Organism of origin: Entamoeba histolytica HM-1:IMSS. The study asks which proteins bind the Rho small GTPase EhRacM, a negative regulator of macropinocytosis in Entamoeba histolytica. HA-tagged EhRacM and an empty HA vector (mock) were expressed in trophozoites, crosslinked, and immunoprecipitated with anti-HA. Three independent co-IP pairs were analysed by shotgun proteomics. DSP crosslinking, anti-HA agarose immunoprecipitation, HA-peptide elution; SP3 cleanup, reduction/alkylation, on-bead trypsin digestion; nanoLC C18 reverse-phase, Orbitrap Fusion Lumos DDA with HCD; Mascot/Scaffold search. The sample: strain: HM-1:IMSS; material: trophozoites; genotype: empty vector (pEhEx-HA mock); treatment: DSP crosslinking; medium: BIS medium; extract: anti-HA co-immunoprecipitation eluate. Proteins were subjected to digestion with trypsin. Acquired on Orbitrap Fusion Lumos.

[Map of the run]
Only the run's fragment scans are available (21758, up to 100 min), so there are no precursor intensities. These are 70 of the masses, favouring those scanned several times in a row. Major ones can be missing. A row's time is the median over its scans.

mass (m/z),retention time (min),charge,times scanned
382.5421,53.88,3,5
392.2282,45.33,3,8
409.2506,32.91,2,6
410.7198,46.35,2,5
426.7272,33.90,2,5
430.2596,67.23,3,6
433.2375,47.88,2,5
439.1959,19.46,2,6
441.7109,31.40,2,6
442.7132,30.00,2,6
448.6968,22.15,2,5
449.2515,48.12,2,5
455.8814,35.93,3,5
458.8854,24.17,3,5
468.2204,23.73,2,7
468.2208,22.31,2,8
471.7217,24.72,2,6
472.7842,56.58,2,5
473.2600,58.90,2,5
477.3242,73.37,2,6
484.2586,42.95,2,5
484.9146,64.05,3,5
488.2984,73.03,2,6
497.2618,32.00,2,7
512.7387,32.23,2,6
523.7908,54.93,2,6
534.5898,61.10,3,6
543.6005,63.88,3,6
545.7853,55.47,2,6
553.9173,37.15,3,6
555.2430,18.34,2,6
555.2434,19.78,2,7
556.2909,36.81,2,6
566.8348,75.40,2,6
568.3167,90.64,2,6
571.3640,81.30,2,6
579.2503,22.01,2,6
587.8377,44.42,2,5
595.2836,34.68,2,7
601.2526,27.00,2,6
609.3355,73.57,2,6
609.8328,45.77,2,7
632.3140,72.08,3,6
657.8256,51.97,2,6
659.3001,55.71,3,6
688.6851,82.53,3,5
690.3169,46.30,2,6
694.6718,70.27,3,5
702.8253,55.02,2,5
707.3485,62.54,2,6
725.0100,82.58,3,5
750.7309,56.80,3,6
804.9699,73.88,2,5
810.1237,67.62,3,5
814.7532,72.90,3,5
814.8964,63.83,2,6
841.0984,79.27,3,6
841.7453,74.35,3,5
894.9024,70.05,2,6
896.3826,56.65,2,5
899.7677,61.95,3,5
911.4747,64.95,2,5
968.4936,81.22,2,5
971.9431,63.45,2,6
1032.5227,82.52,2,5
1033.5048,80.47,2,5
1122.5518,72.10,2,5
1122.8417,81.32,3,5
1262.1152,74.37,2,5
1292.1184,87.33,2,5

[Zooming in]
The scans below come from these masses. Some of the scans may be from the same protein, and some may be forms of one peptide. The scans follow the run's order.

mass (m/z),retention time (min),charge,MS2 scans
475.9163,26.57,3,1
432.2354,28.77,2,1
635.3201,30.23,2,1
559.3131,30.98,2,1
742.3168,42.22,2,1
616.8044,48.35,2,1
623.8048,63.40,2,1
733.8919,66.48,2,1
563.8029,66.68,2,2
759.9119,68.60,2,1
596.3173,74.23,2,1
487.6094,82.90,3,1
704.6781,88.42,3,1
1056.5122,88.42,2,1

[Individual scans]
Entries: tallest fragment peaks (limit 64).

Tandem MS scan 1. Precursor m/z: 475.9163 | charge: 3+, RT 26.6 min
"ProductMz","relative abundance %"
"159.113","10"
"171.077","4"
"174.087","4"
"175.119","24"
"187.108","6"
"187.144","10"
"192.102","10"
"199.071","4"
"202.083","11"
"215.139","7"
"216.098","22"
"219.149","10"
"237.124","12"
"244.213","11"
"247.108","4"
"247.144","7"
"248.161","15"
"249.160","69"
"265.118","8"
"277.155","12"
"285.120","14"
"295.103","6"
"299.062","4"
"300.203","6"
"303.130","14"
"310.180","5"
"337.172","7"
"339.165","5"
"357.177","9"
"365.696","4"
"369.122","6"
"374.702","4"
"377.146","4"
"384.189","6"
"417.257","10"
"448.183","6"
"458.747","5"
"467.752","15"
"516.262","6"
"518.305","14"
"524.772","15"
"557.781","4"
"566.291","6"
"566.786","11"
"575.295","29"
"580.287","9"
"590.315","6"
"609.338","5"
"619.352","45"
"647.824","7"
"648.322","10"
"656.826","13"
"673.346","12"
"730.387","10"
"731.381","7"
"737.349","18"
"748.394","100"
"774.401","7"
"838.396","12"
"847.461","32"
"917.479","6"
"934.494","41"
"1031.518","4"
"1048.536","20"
Assignments: 159.113 = int. SV-CO, 174.087 = int. NS-CO, 175.119 = y1, 187.108 = int. SV, 202.083 = int. NS, 216.098 = int. TN, 237.124 = int. YT-CO, 247.108 = int. YT-H2O, 249.160 = a2, 265.118 = int. YT, 277.155 = b2, 285.120 = int. TNS-H2O, 303.130 = int. TNS, 310.180 = y5++, 365.696 = y6-H2O++, 374.702 = y6++, 417.257 = y3, 458.747 = y8-H2O++, 467.752 = y8++, 516.262 = y9-NH3++, 518.305 = y4, 524.772 = y9++, 566.291 = y10-H2O++, 566.786 = y10-NH3++, 575.295 = y10++, 619.352 = y5, 647.824 = y11-H2O++, 648.322 = y11-H2O++ M+1, 656.826 = y11++, 730.387 = y6-H2O, 748.394 = y6, 847.461 = y7, 934.494 = y8, 1031.518 = y9-NH3, 1048.536 = y9
Possible peptides:
1) IYTNSVETTNKR	99%
Protein: Variant sh3 domain containing protein (EHI_110690, C4LUB6)

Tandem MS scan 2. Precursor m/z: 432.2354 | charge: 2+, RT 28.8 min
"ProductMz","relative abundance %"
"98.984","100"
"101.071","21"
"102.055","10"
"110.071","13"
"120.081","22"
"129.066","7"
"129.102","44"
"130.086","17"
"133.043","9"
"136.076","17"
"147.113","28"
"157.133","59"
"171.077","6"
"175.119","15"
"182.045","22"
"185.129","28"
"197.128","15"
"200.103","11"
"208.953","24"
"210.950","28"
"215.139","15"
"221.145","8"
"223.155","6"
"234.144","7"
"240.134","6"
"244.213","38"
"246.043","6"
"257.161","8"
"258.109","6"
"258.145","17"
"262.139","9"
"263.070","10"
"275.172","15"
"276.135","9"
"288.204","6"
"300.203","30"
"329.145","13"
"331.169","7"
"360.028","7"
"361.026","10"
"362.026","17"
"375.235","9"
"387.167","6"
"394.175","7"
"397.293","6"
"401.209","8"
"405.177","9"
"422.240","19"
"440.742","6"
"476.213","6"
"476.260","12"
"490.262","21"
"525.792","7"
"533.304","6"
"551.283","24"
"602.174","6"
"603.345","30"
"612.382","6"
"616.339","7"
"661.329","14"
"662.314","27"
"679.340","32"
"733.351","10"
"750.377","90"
Assignments: 101.071 = immonium Q, 102.055 = immonium E, 120.081 = immonium F, 129.102 = y1-H2O, 130.086 = y1-NH3, 147.113 = y1, 157.133 = a2, 185.129 = b2, 257.161 = y2-H2O, 258.145 = y2-NH3, 275.172 = y2, 329.145 = int. AQE, 331.169 = y5-H2O++, 387.167 = int. QEF-H2O, 405.177 = int. QEF, 422.240 = y3, 476.213 = int. AQEF, 551.283 = y4, 661.329 = y5-H2O, 662.314 = y5-NH3, 679.340 = y5, 733.351 = y6-NH3, 750.377 = y6
Possible peptides:
1) IAQEFQK	99%
Protein: Variant sh3 domain containing protein (EHI_110690, C4LUB6)

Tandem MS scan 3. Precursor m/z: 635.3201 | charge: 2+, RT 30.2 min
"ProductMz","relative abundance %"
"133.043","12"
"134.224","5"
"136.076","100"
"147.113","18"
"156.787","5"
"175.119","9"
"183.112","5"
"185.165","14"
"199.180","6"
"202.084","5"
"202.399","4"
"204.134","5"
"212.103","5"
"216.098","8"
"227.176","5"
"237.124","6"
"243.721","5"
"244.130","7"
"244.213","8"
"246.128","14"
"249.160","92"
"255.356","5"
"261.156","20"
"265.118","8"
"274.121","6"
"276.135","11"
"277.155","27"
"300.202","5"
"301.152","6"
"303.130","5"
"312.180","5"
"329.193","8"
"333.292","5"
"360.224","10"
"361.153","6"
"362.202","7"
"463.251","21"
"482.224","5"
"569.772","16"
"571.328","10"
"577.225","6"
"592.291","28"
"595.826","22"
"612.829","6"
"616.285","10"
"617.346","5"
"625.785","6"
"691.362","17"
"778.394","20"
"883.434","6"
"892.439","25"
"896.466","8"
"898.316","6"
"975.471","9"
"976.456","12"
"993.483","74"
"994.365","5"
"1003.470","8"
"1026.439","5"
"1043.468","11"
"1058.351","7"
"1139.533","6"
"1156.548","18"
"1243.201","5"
Relative to scan 1, the neutral mass is about 156.10 Da lighter. The peaks in common include scan 1's b2. Shifted by that mass: scan 1's y3 to 261.156 (y2 here), y4 to 362.202 (y3 here), y5 to 463.251 (y4 here), y6 to 592.291 (y5 here), y7 to 691.362 (y6 here).
Assignments: 136.076 = immonium Y, 147.113 = y1, 202.084 = int. NS, 216.098 = int. TN, 237.124 = int. YT-CO, 244.130 = y2-NH3, 249.160 = a2, 261.156 = y2, 265.118 = int. YT, 277.155 = b2, 301.152 = int. NSV, 303.130 = int. TNS, 362.202 = y3, 463.251 = y4, 569.772 = y10-H2O++, 592.291 = y5, 691.362 = y6, 778.394 = y7, 892.439 = y8, 975.471 = y9-H2O, 976.456 = y9-NH3, 993.483 = y9, 1156.548 = y10
Possible peptides:
1) IYTNSVETTNK	99%
Protein: Variant sh3 domain containing protein (EHI_110690, C4LUB6)

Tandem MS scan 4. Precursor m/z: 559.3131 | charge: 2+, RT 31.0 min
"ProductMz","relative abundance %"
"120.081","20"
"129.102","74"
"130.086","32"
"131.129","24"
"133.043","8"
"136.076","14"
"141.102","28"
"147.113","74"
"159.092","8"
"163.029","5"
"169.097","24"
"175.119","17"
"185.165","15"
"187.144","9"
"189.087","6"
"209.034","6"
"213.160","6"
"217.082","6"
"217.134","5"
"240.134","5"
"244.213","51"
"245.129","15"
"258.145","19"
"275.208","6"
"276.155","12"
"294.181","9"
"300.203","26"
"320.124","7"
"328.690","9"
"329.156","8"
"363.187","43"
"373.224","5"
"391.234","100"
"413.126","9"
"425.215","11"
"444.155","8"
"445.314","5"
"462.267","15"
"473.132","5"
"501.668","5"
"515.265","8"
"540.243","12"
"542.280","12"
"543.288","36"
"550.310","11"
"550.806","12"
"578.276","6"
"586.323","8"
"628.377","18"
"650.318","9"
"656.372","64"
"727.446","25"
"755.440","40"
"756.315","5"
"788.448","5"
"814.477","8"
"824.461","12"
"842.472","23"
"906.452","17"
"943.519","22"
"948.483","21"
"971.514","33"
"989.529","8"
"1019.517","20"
Assignments: 129.102 = y1-H2O, 130.086 = y1-NH3, 147.113 = y1, 258.145 = y2-H2O, 276.155 = y2, 328.690 = b6++, 329.156 = b3, 363.187 = y3, 543.288 = b5, 550.310 = precursor-H2O++, 550.806 = precursor-NH3++, 628.377 = a6, 656.372 = b6, 727.446 = a7, 755.440 = b7, 814.477 = a8, 824.461 = b8-H2O, 842.472 = b8, 943.519 = a9, 971.514 = b9
Possible peptides:
1) RGDTIIVSEK	99%
Protein: Variant sh3 domain containing protein (EHI_110690, C4LUB6)

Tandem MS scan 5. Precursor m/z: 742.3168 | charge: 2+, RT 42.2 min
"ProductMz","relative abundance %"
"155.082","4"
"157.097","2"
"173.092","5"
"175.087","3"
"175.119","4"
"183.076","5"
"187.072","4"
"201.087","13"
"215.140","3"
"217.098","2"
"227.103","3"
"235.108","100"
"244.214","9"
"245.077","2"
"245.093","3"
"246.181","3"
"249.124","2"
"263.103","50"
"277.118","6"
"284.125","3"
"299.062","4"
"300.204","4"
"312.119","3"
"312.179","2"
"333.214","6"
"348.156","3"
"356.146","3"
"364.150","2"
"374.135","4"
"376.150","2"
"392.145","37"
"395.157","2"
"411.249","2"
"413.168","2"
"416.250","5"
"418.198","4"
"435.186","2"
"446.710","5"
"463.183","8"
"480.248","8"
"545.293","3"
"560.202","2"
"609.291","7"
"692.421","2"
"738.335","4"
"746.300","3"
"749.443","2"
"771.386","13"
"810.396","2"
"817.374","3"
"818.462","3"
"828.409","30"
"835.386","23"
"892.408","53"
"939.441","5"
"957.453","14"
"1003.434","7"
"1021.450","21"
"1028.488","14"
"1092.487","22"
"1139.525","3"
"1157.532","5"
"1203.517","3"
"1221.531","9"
Assignments: 155.082 = int. GP, 173.092 = int. EA-CO, 183.076 = int. EA-H2O, 187.072 = int. EG, 201.087 = int. EA, 227.103 = int. PE, 235.108 = a2, 245.093 = b2-H2O, 246.181 = y2, 249.124 = int. FE-CO, 263.103 = b2, 277.118 = int. FE, 284.125 = int. EGP, 333.214 = y3, 348.156 = int. FEA, 356.146 = int. PEE, 364.150 = a3, 374.135 = b3-H2O, 392.145 = b3, 413.168 = int. EGPE, 416.250 = y4-CH4SO, 418.198 = y7++, 435.186 = a4, 446.710 = y8++, 463.183 = b4, 480.248 = y4, 545.293 = y5-CH4SO, 609.291 = y5, 738.335 = y6, 746.300 = b7, 771.386 = y7-CH4SO, 817.374 = y7-H2O, 828.409 = y8-CH4SO, 835.386 = y7, 892.408 = y8, 957.453 = y9-CH4SO, 1003.434 = y9-H2O, 1021.450 = y9, 1028.488 = y10-CH4SO, 1092.487 = y10, 1157.532 = y11-CH4SO, 1203.517 = y11-H2O, 1221.531 = y11
Possible peptides:
1) DFEAEGPEEM(ox)SVK	99%
Protein: Variant sh3 domain containing protein (EHI_110690, C4LUB6)

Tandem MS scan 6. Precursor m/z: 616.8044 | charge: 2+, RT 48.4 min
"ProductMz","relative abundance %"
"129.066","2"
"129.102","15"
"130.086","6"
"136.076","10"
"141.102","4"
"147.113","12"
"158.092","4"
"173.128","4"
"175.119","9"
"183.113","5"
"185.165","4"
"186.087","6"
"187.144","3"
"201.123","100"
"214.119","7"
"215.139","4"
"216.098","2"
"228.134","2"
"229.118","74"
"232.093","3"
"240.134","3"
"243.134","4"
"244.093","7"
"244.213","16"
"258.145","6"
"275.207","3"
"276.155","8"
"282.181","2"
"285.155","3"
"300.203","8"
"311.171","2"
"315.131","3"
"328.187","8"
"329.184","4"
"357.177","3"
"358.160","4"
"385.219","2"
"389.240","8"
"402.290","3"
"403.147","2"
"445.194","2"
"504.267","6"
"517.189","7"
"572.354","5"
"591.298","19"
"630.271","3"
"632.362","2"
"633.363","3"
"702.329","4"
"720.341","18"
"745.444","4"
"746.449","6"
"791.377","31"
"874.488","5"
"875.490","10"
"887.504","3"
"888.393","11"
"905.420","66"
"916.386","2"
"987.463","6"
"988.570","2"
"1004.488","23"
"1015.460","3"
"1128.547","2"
Assignments: 129.102 = y1-H2O, 130.086 = y1-NH3, 147.113 = y1, 158.092 = int. NA-CO, 186.087 = int. NA, 201.123 = a2, 214.119 = int. VN, 215.139 = int. IE-CO, 229.118 = b2, 243.134 = int. IE, 258.145 = y2-H2O, 276.155 = y2, 285.155 = int. VNA, 315.131 = int. NAE, 328.187 = b3, 358.160 = int. DIE, 389.240 = y3, 403.147 = int. AESD, 445.194 = int. ESDI, 504.267 = y4, 591.298 = y5, 702.329 = y6-H2O, 720.341 = y6, 791.377 = y7, 888.393 = y8-NH3, 905.420 = y8, 987.463 = y9-NH3, 1004.488 = y9
Possible peptides:
1) DLVNAESDIEK	99%
Protein: Variant sh3 domain containing protein (EHI_110690, C4LUB6)

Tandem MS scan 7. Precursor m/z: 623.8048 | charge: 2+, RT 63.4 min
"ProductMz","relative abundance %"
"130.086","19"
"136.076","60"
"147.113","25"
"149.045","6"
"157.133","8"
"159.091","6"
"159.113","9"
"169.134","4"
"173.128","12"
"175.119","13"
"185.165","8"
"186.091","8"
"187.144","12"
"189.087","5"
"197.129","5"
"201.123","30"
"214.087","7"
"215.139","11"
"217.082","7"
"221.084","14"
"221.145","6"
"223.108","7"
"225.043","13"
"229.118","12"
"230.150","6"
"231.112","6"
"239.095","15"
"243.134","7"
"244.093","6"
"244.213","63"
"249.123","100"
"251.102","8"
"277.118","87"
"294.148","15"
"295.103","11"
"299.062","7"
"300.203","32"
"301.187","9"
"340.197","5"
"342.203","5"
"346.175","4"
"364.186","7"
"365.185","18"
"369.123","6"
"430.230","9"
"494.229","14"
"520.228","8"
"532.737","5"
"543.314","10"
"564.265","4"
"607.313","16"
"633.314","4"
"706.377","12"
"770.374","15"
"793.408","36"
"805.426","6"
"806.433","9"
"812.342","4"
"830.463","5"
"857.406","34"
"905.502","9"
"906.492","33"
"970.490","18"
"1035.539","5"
Assignments: 130.086 = y1-NH3, 136.076 = immonium Y, 147.113 = y1, 173.128 = int. IS-CO, 201.123 = int. IS, 215.139 = int. EI-CO, 223.108 = int. SY-CO, 230.150 = y2-CH4SO, 243.134 = int. EI, 249.123 = a2, 251.102 = int. SY, 277.118 = b2, 294.148 = y2, 301.187 = y3-CH4SO, 346.175 = int. ISY-H2O, 364.186 = int. ISY, 365.185 = y3, 430.230 = y4-CH4SO, 494.229 = y4, 543.314 = y5-CH4SO, 607.313 = y5, 706.377 = y6-CH4SO, 770.374 = y6, 793.408 = y7-CH4SO, 857.406 = y7, 906.492 = y8-CH4SO, 970.490 = y8, 1035.539 = y9-CH4SO
Possible peptides:
1) FEISYLEAM(ox)K	99%
Protein: Variant sh3 domain containing protein (EHI_110690, C4LUB6)

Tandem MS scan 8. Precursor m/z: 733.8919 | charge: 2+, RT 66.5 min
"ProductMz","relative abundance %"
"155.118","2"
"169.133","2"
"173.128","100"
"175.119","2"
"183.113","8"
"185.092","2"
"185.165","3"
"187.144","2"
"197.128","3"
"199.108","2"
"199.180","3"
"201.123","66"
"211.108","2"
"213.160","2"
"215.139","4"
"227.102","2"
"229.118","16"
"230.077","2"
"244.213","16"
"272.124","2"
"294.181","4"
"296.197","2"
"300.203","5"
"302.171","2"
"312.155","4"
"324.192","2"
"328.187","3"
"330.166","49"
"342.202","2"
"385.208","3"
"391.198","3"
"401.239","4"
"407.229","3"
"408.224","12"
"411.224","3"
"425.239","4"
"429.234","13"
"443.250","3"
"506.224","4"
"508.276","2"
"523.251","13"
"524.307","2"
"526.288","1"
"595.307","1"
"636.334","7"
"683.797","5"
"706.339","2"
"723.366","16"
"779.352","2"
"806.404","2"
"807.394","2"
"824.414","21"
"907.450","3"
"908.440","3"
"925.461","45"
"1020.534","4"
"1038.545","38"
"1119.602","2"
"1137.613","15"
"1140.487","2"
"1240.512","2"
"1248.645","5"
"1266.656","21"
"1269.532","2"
Assignments: 173.128 = a2, 183.113 = b2-H2O, 185.165 = int. VL-CO, 187.144 = int. LT-CO, 197.128 = int. LT-H2O, 201.123 = b2, 211.108 = int. VE-H2O, 213.160 = int. VL, 215.139 = int. LT, 229.118 = int. VE, 230.077 = int. DN, 294.181 = y2, 302.171 = a3, 312.155 = b3-H2O, 324.192 = int. EVL-H2O, 328.187 = int. VEV, 330.166 = b3, 342.202 = int. EVL, 391.198 = y3-NH3, 401.239 = a4, 408.224 = y3, 411.224 = b4-H2O, 429.234 = b4, 443.250 = int. EVLT, 506.224 = y4-NH3, 523.251 = y4, 524.307 = b5-H2O, 636.334 = y5, 706.339 = y6-NH3, 723.366 = y6, 806.404 = y7-H2O, 807.394 = y7-NH3, 824.414 = y7, 907.450 = y8-H2O, 908.440 = y8-NH3, 925.461 = y8, 1020.534 = y9-H2O, 1038.545 = y9, 1119.602 = y10-H2O, 1137.613 = y10, 1248.645 = y11-H2O, 1266.656 = y11
Possible peptides:
1) TVEVLTTSIDNFK	99%
Protein: Variant sh3 domain containing protein (EHI_110690, C4LUB6)

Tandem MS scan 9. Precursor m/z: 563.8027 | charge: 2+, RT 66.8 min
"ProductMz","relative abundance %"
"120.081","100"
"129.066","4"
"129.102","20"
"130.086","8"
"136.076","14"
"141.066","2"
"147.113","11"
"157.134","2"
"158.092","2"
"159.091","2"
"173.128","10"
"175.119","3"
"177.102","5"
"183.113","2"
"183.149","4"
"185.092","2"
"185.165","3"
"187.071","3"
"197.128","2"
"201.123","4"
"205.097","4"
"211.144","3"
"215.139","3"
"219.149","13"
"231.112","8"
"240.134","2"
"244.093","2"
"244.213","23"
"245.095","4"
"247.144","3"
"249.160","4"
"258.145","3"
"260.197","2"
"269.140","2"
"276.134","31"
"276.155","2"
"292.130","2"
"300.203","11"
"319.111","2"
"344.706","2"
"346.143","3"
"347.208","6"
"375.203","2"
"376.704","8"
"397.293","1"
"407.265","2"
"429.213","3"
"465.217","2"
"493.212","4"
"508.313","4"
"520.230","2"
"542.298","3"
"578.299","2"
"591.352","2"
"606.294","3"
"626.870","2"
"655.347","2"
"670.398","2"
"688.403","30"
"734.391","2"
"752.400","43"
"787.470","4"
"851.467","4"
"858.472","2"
Assignments: 120.081 = immonium F, 129.066 = b2, 129.102 = y1-H2O, 130.086 = y1-NH3, 147.113 = y1, 177.102 = int. GF-CO, 197.128 = int. VP, 205.097 = int. GF, 219.149 = int. FV-CO, 245.095 = int. PM(ox), 247.144 = int. FV, 260.197 = y2, 276.134 = b3, 344.706 = y6-CH4SO++, 346.143 = int. PM(ox)T, 347.208 = a4, 375.203 = b4, 376.704 = y6++, 407.265 = y3, 493.212 = int. PM(ox)TF, 508.313 = y4, 591.352 = y5-CH4SO, 606.294 = int. PM(ox)TFL, 655.347 = y5, 688.403 = y6-CH4SO, 734.391 = y6-H2O, 752.400 = y6, 787.470 = y7-CH4SO, 851.467 = y7
Possible peptides:
1) AGFVPM(ox)TFLK	99%
Protein: Variant sh3 domain containing protein (EHI_110690, C4LUB6)

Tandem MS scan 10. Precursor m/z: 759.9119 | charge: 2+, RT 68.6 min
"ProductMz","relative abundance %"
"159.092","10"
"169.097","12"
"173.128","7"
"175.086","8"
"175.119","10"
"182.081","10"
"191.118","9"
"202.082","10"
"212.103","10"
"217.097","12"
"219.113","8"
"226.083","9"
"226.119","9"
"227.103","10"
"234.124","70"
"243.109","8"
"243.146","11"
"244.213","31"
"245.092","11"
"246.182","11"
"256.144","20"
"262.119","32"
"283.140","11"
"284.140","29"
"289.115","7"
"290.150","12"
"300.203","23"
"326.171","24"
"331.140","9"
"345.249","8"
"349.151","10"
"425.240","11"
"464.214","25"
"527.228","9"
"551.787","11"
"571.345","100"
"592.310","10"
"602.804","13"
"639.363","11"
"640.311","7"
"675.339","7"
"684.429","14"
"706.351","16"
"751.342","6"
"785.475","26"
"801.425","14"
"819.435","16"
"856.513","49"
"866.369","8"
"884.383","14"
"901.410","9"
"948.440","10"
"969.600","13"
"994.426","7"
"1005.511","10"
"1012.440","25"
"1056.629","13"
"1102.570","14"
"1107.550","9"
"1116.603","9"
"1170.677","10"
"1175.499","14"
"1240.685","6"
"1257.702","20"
Assignments: 202.082 = int. SN, 227.103 = int. PE, 234.124 = a2, 245.092 = b2-NH3, 246.182 = y2, 262.119 = b2, 289.115 = int. SNS, 326.171 = int. PEV, 331.140 = b3-H2O, 345.249 = y3, 349.151 = b3, 425.240 = int. PEVV, 571.345 = y5, 684.429 = y6, 785.475 = y7, 856.513 = y8, 969.600 = y9, 1056.629 = y10, 1170.677 = y11, 1240.685 = y12-NH3, 1257.702 = y12
Possible peptides:
1) NFSNSLATIPEVVK	99%
Protein: Variant sh3 domain containing protein (EHI_110690, C4LUB6)

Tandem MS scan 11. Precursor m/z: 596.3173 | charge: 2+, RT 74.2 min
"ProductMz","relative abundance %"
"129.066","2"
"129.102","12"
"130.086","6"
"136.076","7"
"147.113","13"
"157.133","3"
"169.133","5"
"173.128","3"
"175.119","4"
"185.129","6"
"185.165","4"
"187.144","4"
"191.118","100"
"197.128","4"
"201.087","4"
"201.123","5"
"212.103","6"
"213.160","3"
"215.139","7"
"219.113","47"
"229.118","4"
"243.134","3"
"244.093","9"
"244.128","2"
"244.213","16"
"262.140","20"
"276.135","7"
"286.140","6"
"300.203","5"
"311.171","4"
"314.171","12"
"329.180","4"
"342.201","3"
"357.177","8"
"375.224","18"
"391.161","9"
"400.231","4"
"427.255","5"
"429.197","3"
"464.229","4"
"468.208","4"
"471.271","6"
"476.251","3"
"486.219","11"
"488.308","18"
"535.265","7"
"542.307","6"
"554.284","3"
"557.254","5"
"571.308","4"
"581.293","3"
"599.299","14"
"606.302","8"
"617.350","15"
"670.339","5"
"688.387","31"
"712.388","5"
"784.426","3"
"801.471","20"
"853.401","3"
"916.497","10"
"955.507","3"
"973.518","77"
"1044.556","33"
Assignments: 129.066 = int. AG, 129.102 = y1-H2O, 130.086 = y1-NH3, 147.113 = y1, 157.133 = int. LA-CO, 185.129 = int. LA, 191.118 = a2, 201.087 = int. AE, 201.123 = int. DL-CO, 215.139 = int. EL-CO, 219.113 = b2, 229.118 = int. DL, 243.134 = int. EL, 244.093 = int. AGD, 244.128 = y2-H2O, 262.140 = y2, 276.135 = b3, 286.140 = int. GDL, 314.171 = int. LAE, 342.201 = int. LLD, 357.177 = int. AGDL, 375.224 = y3, 391.161 = b4, 427.255 = int. LAEL, 429.197 = int. DLAE, 488.308 = y4, 617.350 = y5, 688.387 = y6, 801.471 = y7, 916.497 = y8, 955.507 = y9-H2O, 973.518 = y9, 1044.556 = y10
Possible peptides:
1) FAGDLAELLDK	99%
Protein: Variant sh3 domain containing protein (EHI_110690, C4LUB6)

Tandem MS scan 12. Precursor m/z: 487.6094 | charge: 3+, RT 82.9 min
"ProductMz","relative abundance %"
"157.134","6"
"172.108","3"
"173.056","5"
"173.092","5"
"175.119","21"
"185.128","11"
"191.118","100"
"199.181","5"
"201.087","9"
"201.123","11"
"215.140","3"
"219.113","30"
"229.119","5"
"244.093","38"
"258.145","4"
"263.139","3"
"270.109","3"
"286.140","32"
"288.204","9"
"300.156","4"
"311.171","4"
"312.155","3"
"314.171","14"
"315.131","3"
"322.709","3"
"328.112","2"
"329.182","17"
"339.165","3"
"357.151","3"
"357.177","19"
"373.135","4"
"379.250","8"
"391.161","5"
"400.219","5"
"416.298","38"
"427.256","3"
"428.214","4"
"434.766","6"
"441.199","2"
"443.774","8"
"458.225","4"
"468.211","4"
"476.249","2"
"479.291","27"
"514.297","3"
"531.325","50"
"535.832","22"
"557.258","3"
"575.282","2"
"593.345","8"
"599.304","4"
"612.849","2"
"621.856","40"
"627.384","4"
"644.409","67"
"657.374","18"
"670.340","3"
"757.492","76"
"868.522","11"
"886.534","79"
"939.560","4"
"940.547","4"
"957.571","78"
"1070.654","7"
Against scan 11, the neutral mass is about 269.19 Da heavier. Shared peaks include that scan's b2 and b4. Moved by the same mass: scan 11's y1 to 416.298 (y3 here), y2 to 531.325 (y4 here), y3 to 644.409 (y5 here), y4 to 757.492 (y6 here), y5 to 886.534 (y7 here).
Assignments: 157.134 = int. LA-CO, 173.056 = int. GD, 173.092 = int. AE-CO, 175.119 = y1, 185.128 = int. LA, 191.118 = a2, 201.087 = int. AE, 201.123 = int. DL-CO, 219.113 = b2, 229.119 = int. DL, 244.093 = int. AGD, 286.140 = int. GDL, 288.204 = y2, 300.156 = int. DLA, 314.171 = int. LAE, 322.709 = y5++, 357.177 = int. AGDL, 379.250 = y6++, 391.161 = b4, 416.298 = y3, 427.256 = int. LAEL, 434.766 = y7-H2O++, 443.774 = y7++, 479.291 = y8++, 514.297 = y4-NH3, 531.325 = y4, 535.832 = y9++, 575.282 = b6, 593.345 = y10++, 612.849 = y11-H2O++, 621.856 = y11++, 627.384 = y5-NH3, 644.409 = y5, 657.374 = y12++, 757.492 = y6, 868.522 = y7-H2O, 886.534 = y7, 939.560 = y8-H2O, 940.547 = y8-NH3, 957.571 = y8, 1070.654 = y9
Possible peptides:
1) FAGDLAELLDKLR	99%
Protein: Variant sh3 domain containing protein (EHI_110690, C4LUB6)

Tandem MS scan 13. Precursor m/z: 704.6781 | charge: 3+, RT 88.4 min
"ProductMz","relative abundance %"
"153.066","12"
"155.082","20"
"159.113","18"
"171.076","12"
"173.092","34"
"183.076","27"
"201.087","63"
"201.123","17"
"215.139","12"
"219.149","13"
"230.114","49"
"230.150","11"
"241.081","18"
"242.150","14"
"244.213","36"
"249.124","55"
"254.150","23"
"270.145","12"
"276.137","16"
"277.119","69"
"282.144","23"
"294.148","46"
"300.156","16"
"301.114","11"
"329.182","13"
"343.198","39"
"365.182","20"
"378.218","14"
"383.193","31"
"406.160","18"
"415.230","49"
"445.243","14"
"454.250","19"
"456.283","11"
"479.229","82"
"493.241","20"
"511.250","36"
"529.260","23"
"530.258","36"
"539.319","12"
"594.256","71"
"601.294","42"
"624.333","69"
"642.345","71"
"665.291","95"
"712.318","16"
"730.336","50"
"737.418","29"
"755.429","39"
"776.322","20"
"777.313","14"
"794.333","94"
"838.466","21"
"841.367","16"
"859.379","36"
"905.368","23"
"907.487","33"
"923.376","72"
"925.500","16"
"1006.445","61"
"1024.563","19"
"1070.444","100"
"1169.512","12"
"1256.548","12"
Assignments: 173.092 = a2, 183.076 = b2-H2O, 201.087 = b2, 201.123 = int. VT, 215.139 = int. LT, 230.114 = int. TQ, 230.150 = y2-CH4SO, 242.150 = int. QL, 276.137 = y2-H2O, 277.119 = y2-NH3, 282.144 = b3-H2O, 294.148 = y2, 300.156 = b3, 301.114 = int. DGQ, 329.182 = int. VTQ, 343.198 = int. TQL, 383.193 = b4-H2O, 406.160 = int. FEE, 415.230 = y4-CH4SO, 456.283 = int. TQLL, 479.229 = y4, 511.250 = b5-H2O, 529.260 = b5, 530.258 = y5-CH4SO, 594.256 = y5, 601.294 = y6-CH4SO, 624.333 = b6-H2O, 642.345 = b6, 665.291 = y6, 730.336 = y7-CH4SO, 737.418 = b7-H2O, 755.429 = b7, 776.322 = y7-H2O, 777.313 = y7-NH3, 794.333 = y7, 838.466 = b8-H2O, 859.379 = y8-CH4SO, 905.368 = y8-H2O, 923.376 = y8, 925.500 = b9-H2O, 1006.445 = y9-CH4SO, 1024.563 = b10-H2O, 1070.444 = y9, 1169.512 = y10, 1256.548 = y11
Possible peptides:
1) EAVTQLLTSVFEEADGQM(ox)K	99%
Protein: Variant sh3 domain containing protein (EHI_110690, C4LUB6)

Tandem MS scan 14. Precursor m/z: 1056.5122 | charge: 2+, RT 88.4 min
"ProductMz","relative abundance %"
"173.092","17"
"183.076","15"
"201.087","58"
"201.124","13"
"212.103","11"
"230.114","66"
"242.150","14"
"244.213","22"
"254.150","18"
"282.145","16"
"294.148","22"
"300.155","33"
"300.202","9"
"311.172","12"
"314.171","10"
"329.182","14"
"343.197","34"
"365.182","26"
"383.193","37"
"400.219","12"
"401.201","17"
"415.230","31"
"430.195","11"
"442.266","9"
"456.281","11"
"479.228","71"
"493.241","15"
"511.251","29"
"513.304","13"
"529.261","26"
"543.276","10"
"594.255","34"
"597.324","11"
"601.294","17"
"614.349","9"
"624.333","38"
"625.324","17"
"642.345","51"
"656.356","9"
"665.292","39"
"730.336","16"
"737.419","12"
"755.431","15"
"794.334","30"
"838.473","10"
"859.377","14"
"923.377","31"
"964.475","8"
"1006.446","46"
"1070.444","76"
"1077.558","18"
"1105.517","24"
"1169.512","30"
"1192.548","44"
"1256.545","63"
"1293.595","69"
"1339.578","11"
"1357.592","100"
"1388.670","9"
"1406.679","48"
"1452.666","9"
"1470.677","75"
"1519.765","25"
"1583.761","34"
Same neutral mass as scan 13, in a different charge state and at about the same time. Recurring here: that scan's y4, y5, y6, y7, y8, y9, y10 and y11.
Assignments: 173.092 = a2, 183.076 = b2-H2O, 201.087 = b2, 201.124 = int. VT, 212.103 = int. TQ-H2O, 230.114 = int. TQ, 242.150 = int. QL, 282.145 = b3-H2O, 294.148 = y2, 300.155 = b3, 311.172 = int. VTQ-H2O, 329.182 = int. VTQ, 343.197 = int. TQL, 383.193 = b4-H2O, 400.219 = int. AVTQ, 401.201 = b4, 415.230 = y4-CH4SO, 442.266 = int. VTQL, 456.281 = int. TQLL, 479.228 = y4, 511.251 = b5-H2O, 529.261 = b5, 594.255 = y5, 601.294 = y6-CH4SO, 614.349 = a6, 624.333 = b6-H2O, 625.324 = b6-NH3, 642.345 = b6, 665.292 = y6, 730.336 = y7-CH4SO, 737.419 = b7-H2O, 755.431 = b7, 794.334 = y7, 838.473 = b8-H2O, 859.377 = y8-CH4SO, 923.377 = y8, 1006.446 = y9-CH4SO, 1070.444 = y9, 1105.517 = y10-CH4SO, 1169.512 = y10, 1192.548 = y11-CH4SO, 1256.545 = y11, 1293.595 = y12-CH4SO, 1339.578 = y12-H2O, 1357.592 = y12, 1406.679 = y13-CH4SO, 1452.666 = y13-H2O, 1470.677 = y13, 1519.765 = y14-CH4SO, 1583.761 = y14
Possible peptides:
1) EAVTQLLTSVFEEADGQM(ox)K	99%
Protein: Variant sh3 domain containing protein (EHI_110690, C4LUB6)

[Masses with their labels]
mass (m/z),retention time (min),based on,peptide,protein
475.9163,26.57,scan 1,IYTNSVETTNKR,Variant sh3 domain containing protein (C4LUB6)
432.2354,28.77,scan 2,IAQEFQK,Variant sh3 domain containing protein (C4LUB6)
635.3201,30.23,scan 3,IYTNSVETTNK,Variant sh3 domain containing protein (C4LUB6)
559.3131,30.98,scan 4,RGDTIIVSEK,Variant sh3 domain containing protein (C4LUB6)
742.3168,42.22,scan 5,DFEAEGPEEM(ox)SVK,Variant sh3 domain containing protein (C4LUB6)
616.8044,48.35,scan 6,DLVNAESDIEK,Variant sh3 domain containing protein (C4LUB6)
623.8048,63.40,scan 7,FEISYLEAM(ox)K,Variant sh3 domain containing protein (C4LUB6)
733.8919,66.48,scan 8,TVEVLTTSIDNFK,Variant sh3 domain containing protein (C4LUB6)
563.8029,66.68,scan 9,AGFVPM(ox)TFLK,Variant sh3 domain containing protein (C4LUB6)
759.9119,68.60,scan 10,NFSNSLATIPEVVK,Variant sh3 domain containing protein (C4LUB6)
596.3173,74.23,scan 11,FAGDLAELLDK,Variant sh3 domain containing protein (C4LUB6)
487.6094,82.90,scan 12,FAGDLAELLDKLR,Variant sh3 domain containing protein (C4LUB6)
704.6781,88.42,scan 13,EAVTQLLTSVFEEADGQM(ox)K,Variant sh3 domain containing protein (C4LUB6)
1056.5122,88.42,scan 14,EAVTQLLTSVFEEADGQM(ox)K,Variant sh3 domain containing protein (C4LUB6)

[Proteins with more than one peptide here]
- Scans 1, 2, 3, 4, 5, 6, 7, 8, 9, 10, 11, 12, 13 and 14: 13 peptides of Variant sh3 domain containing protein (EHI_110690, C4LUB6). These scans cover residues 24-36, 49-55, 68-99, 143-153, 184-195, 214-223, 228-241, 316-338 and 354-363 of its 366 residues.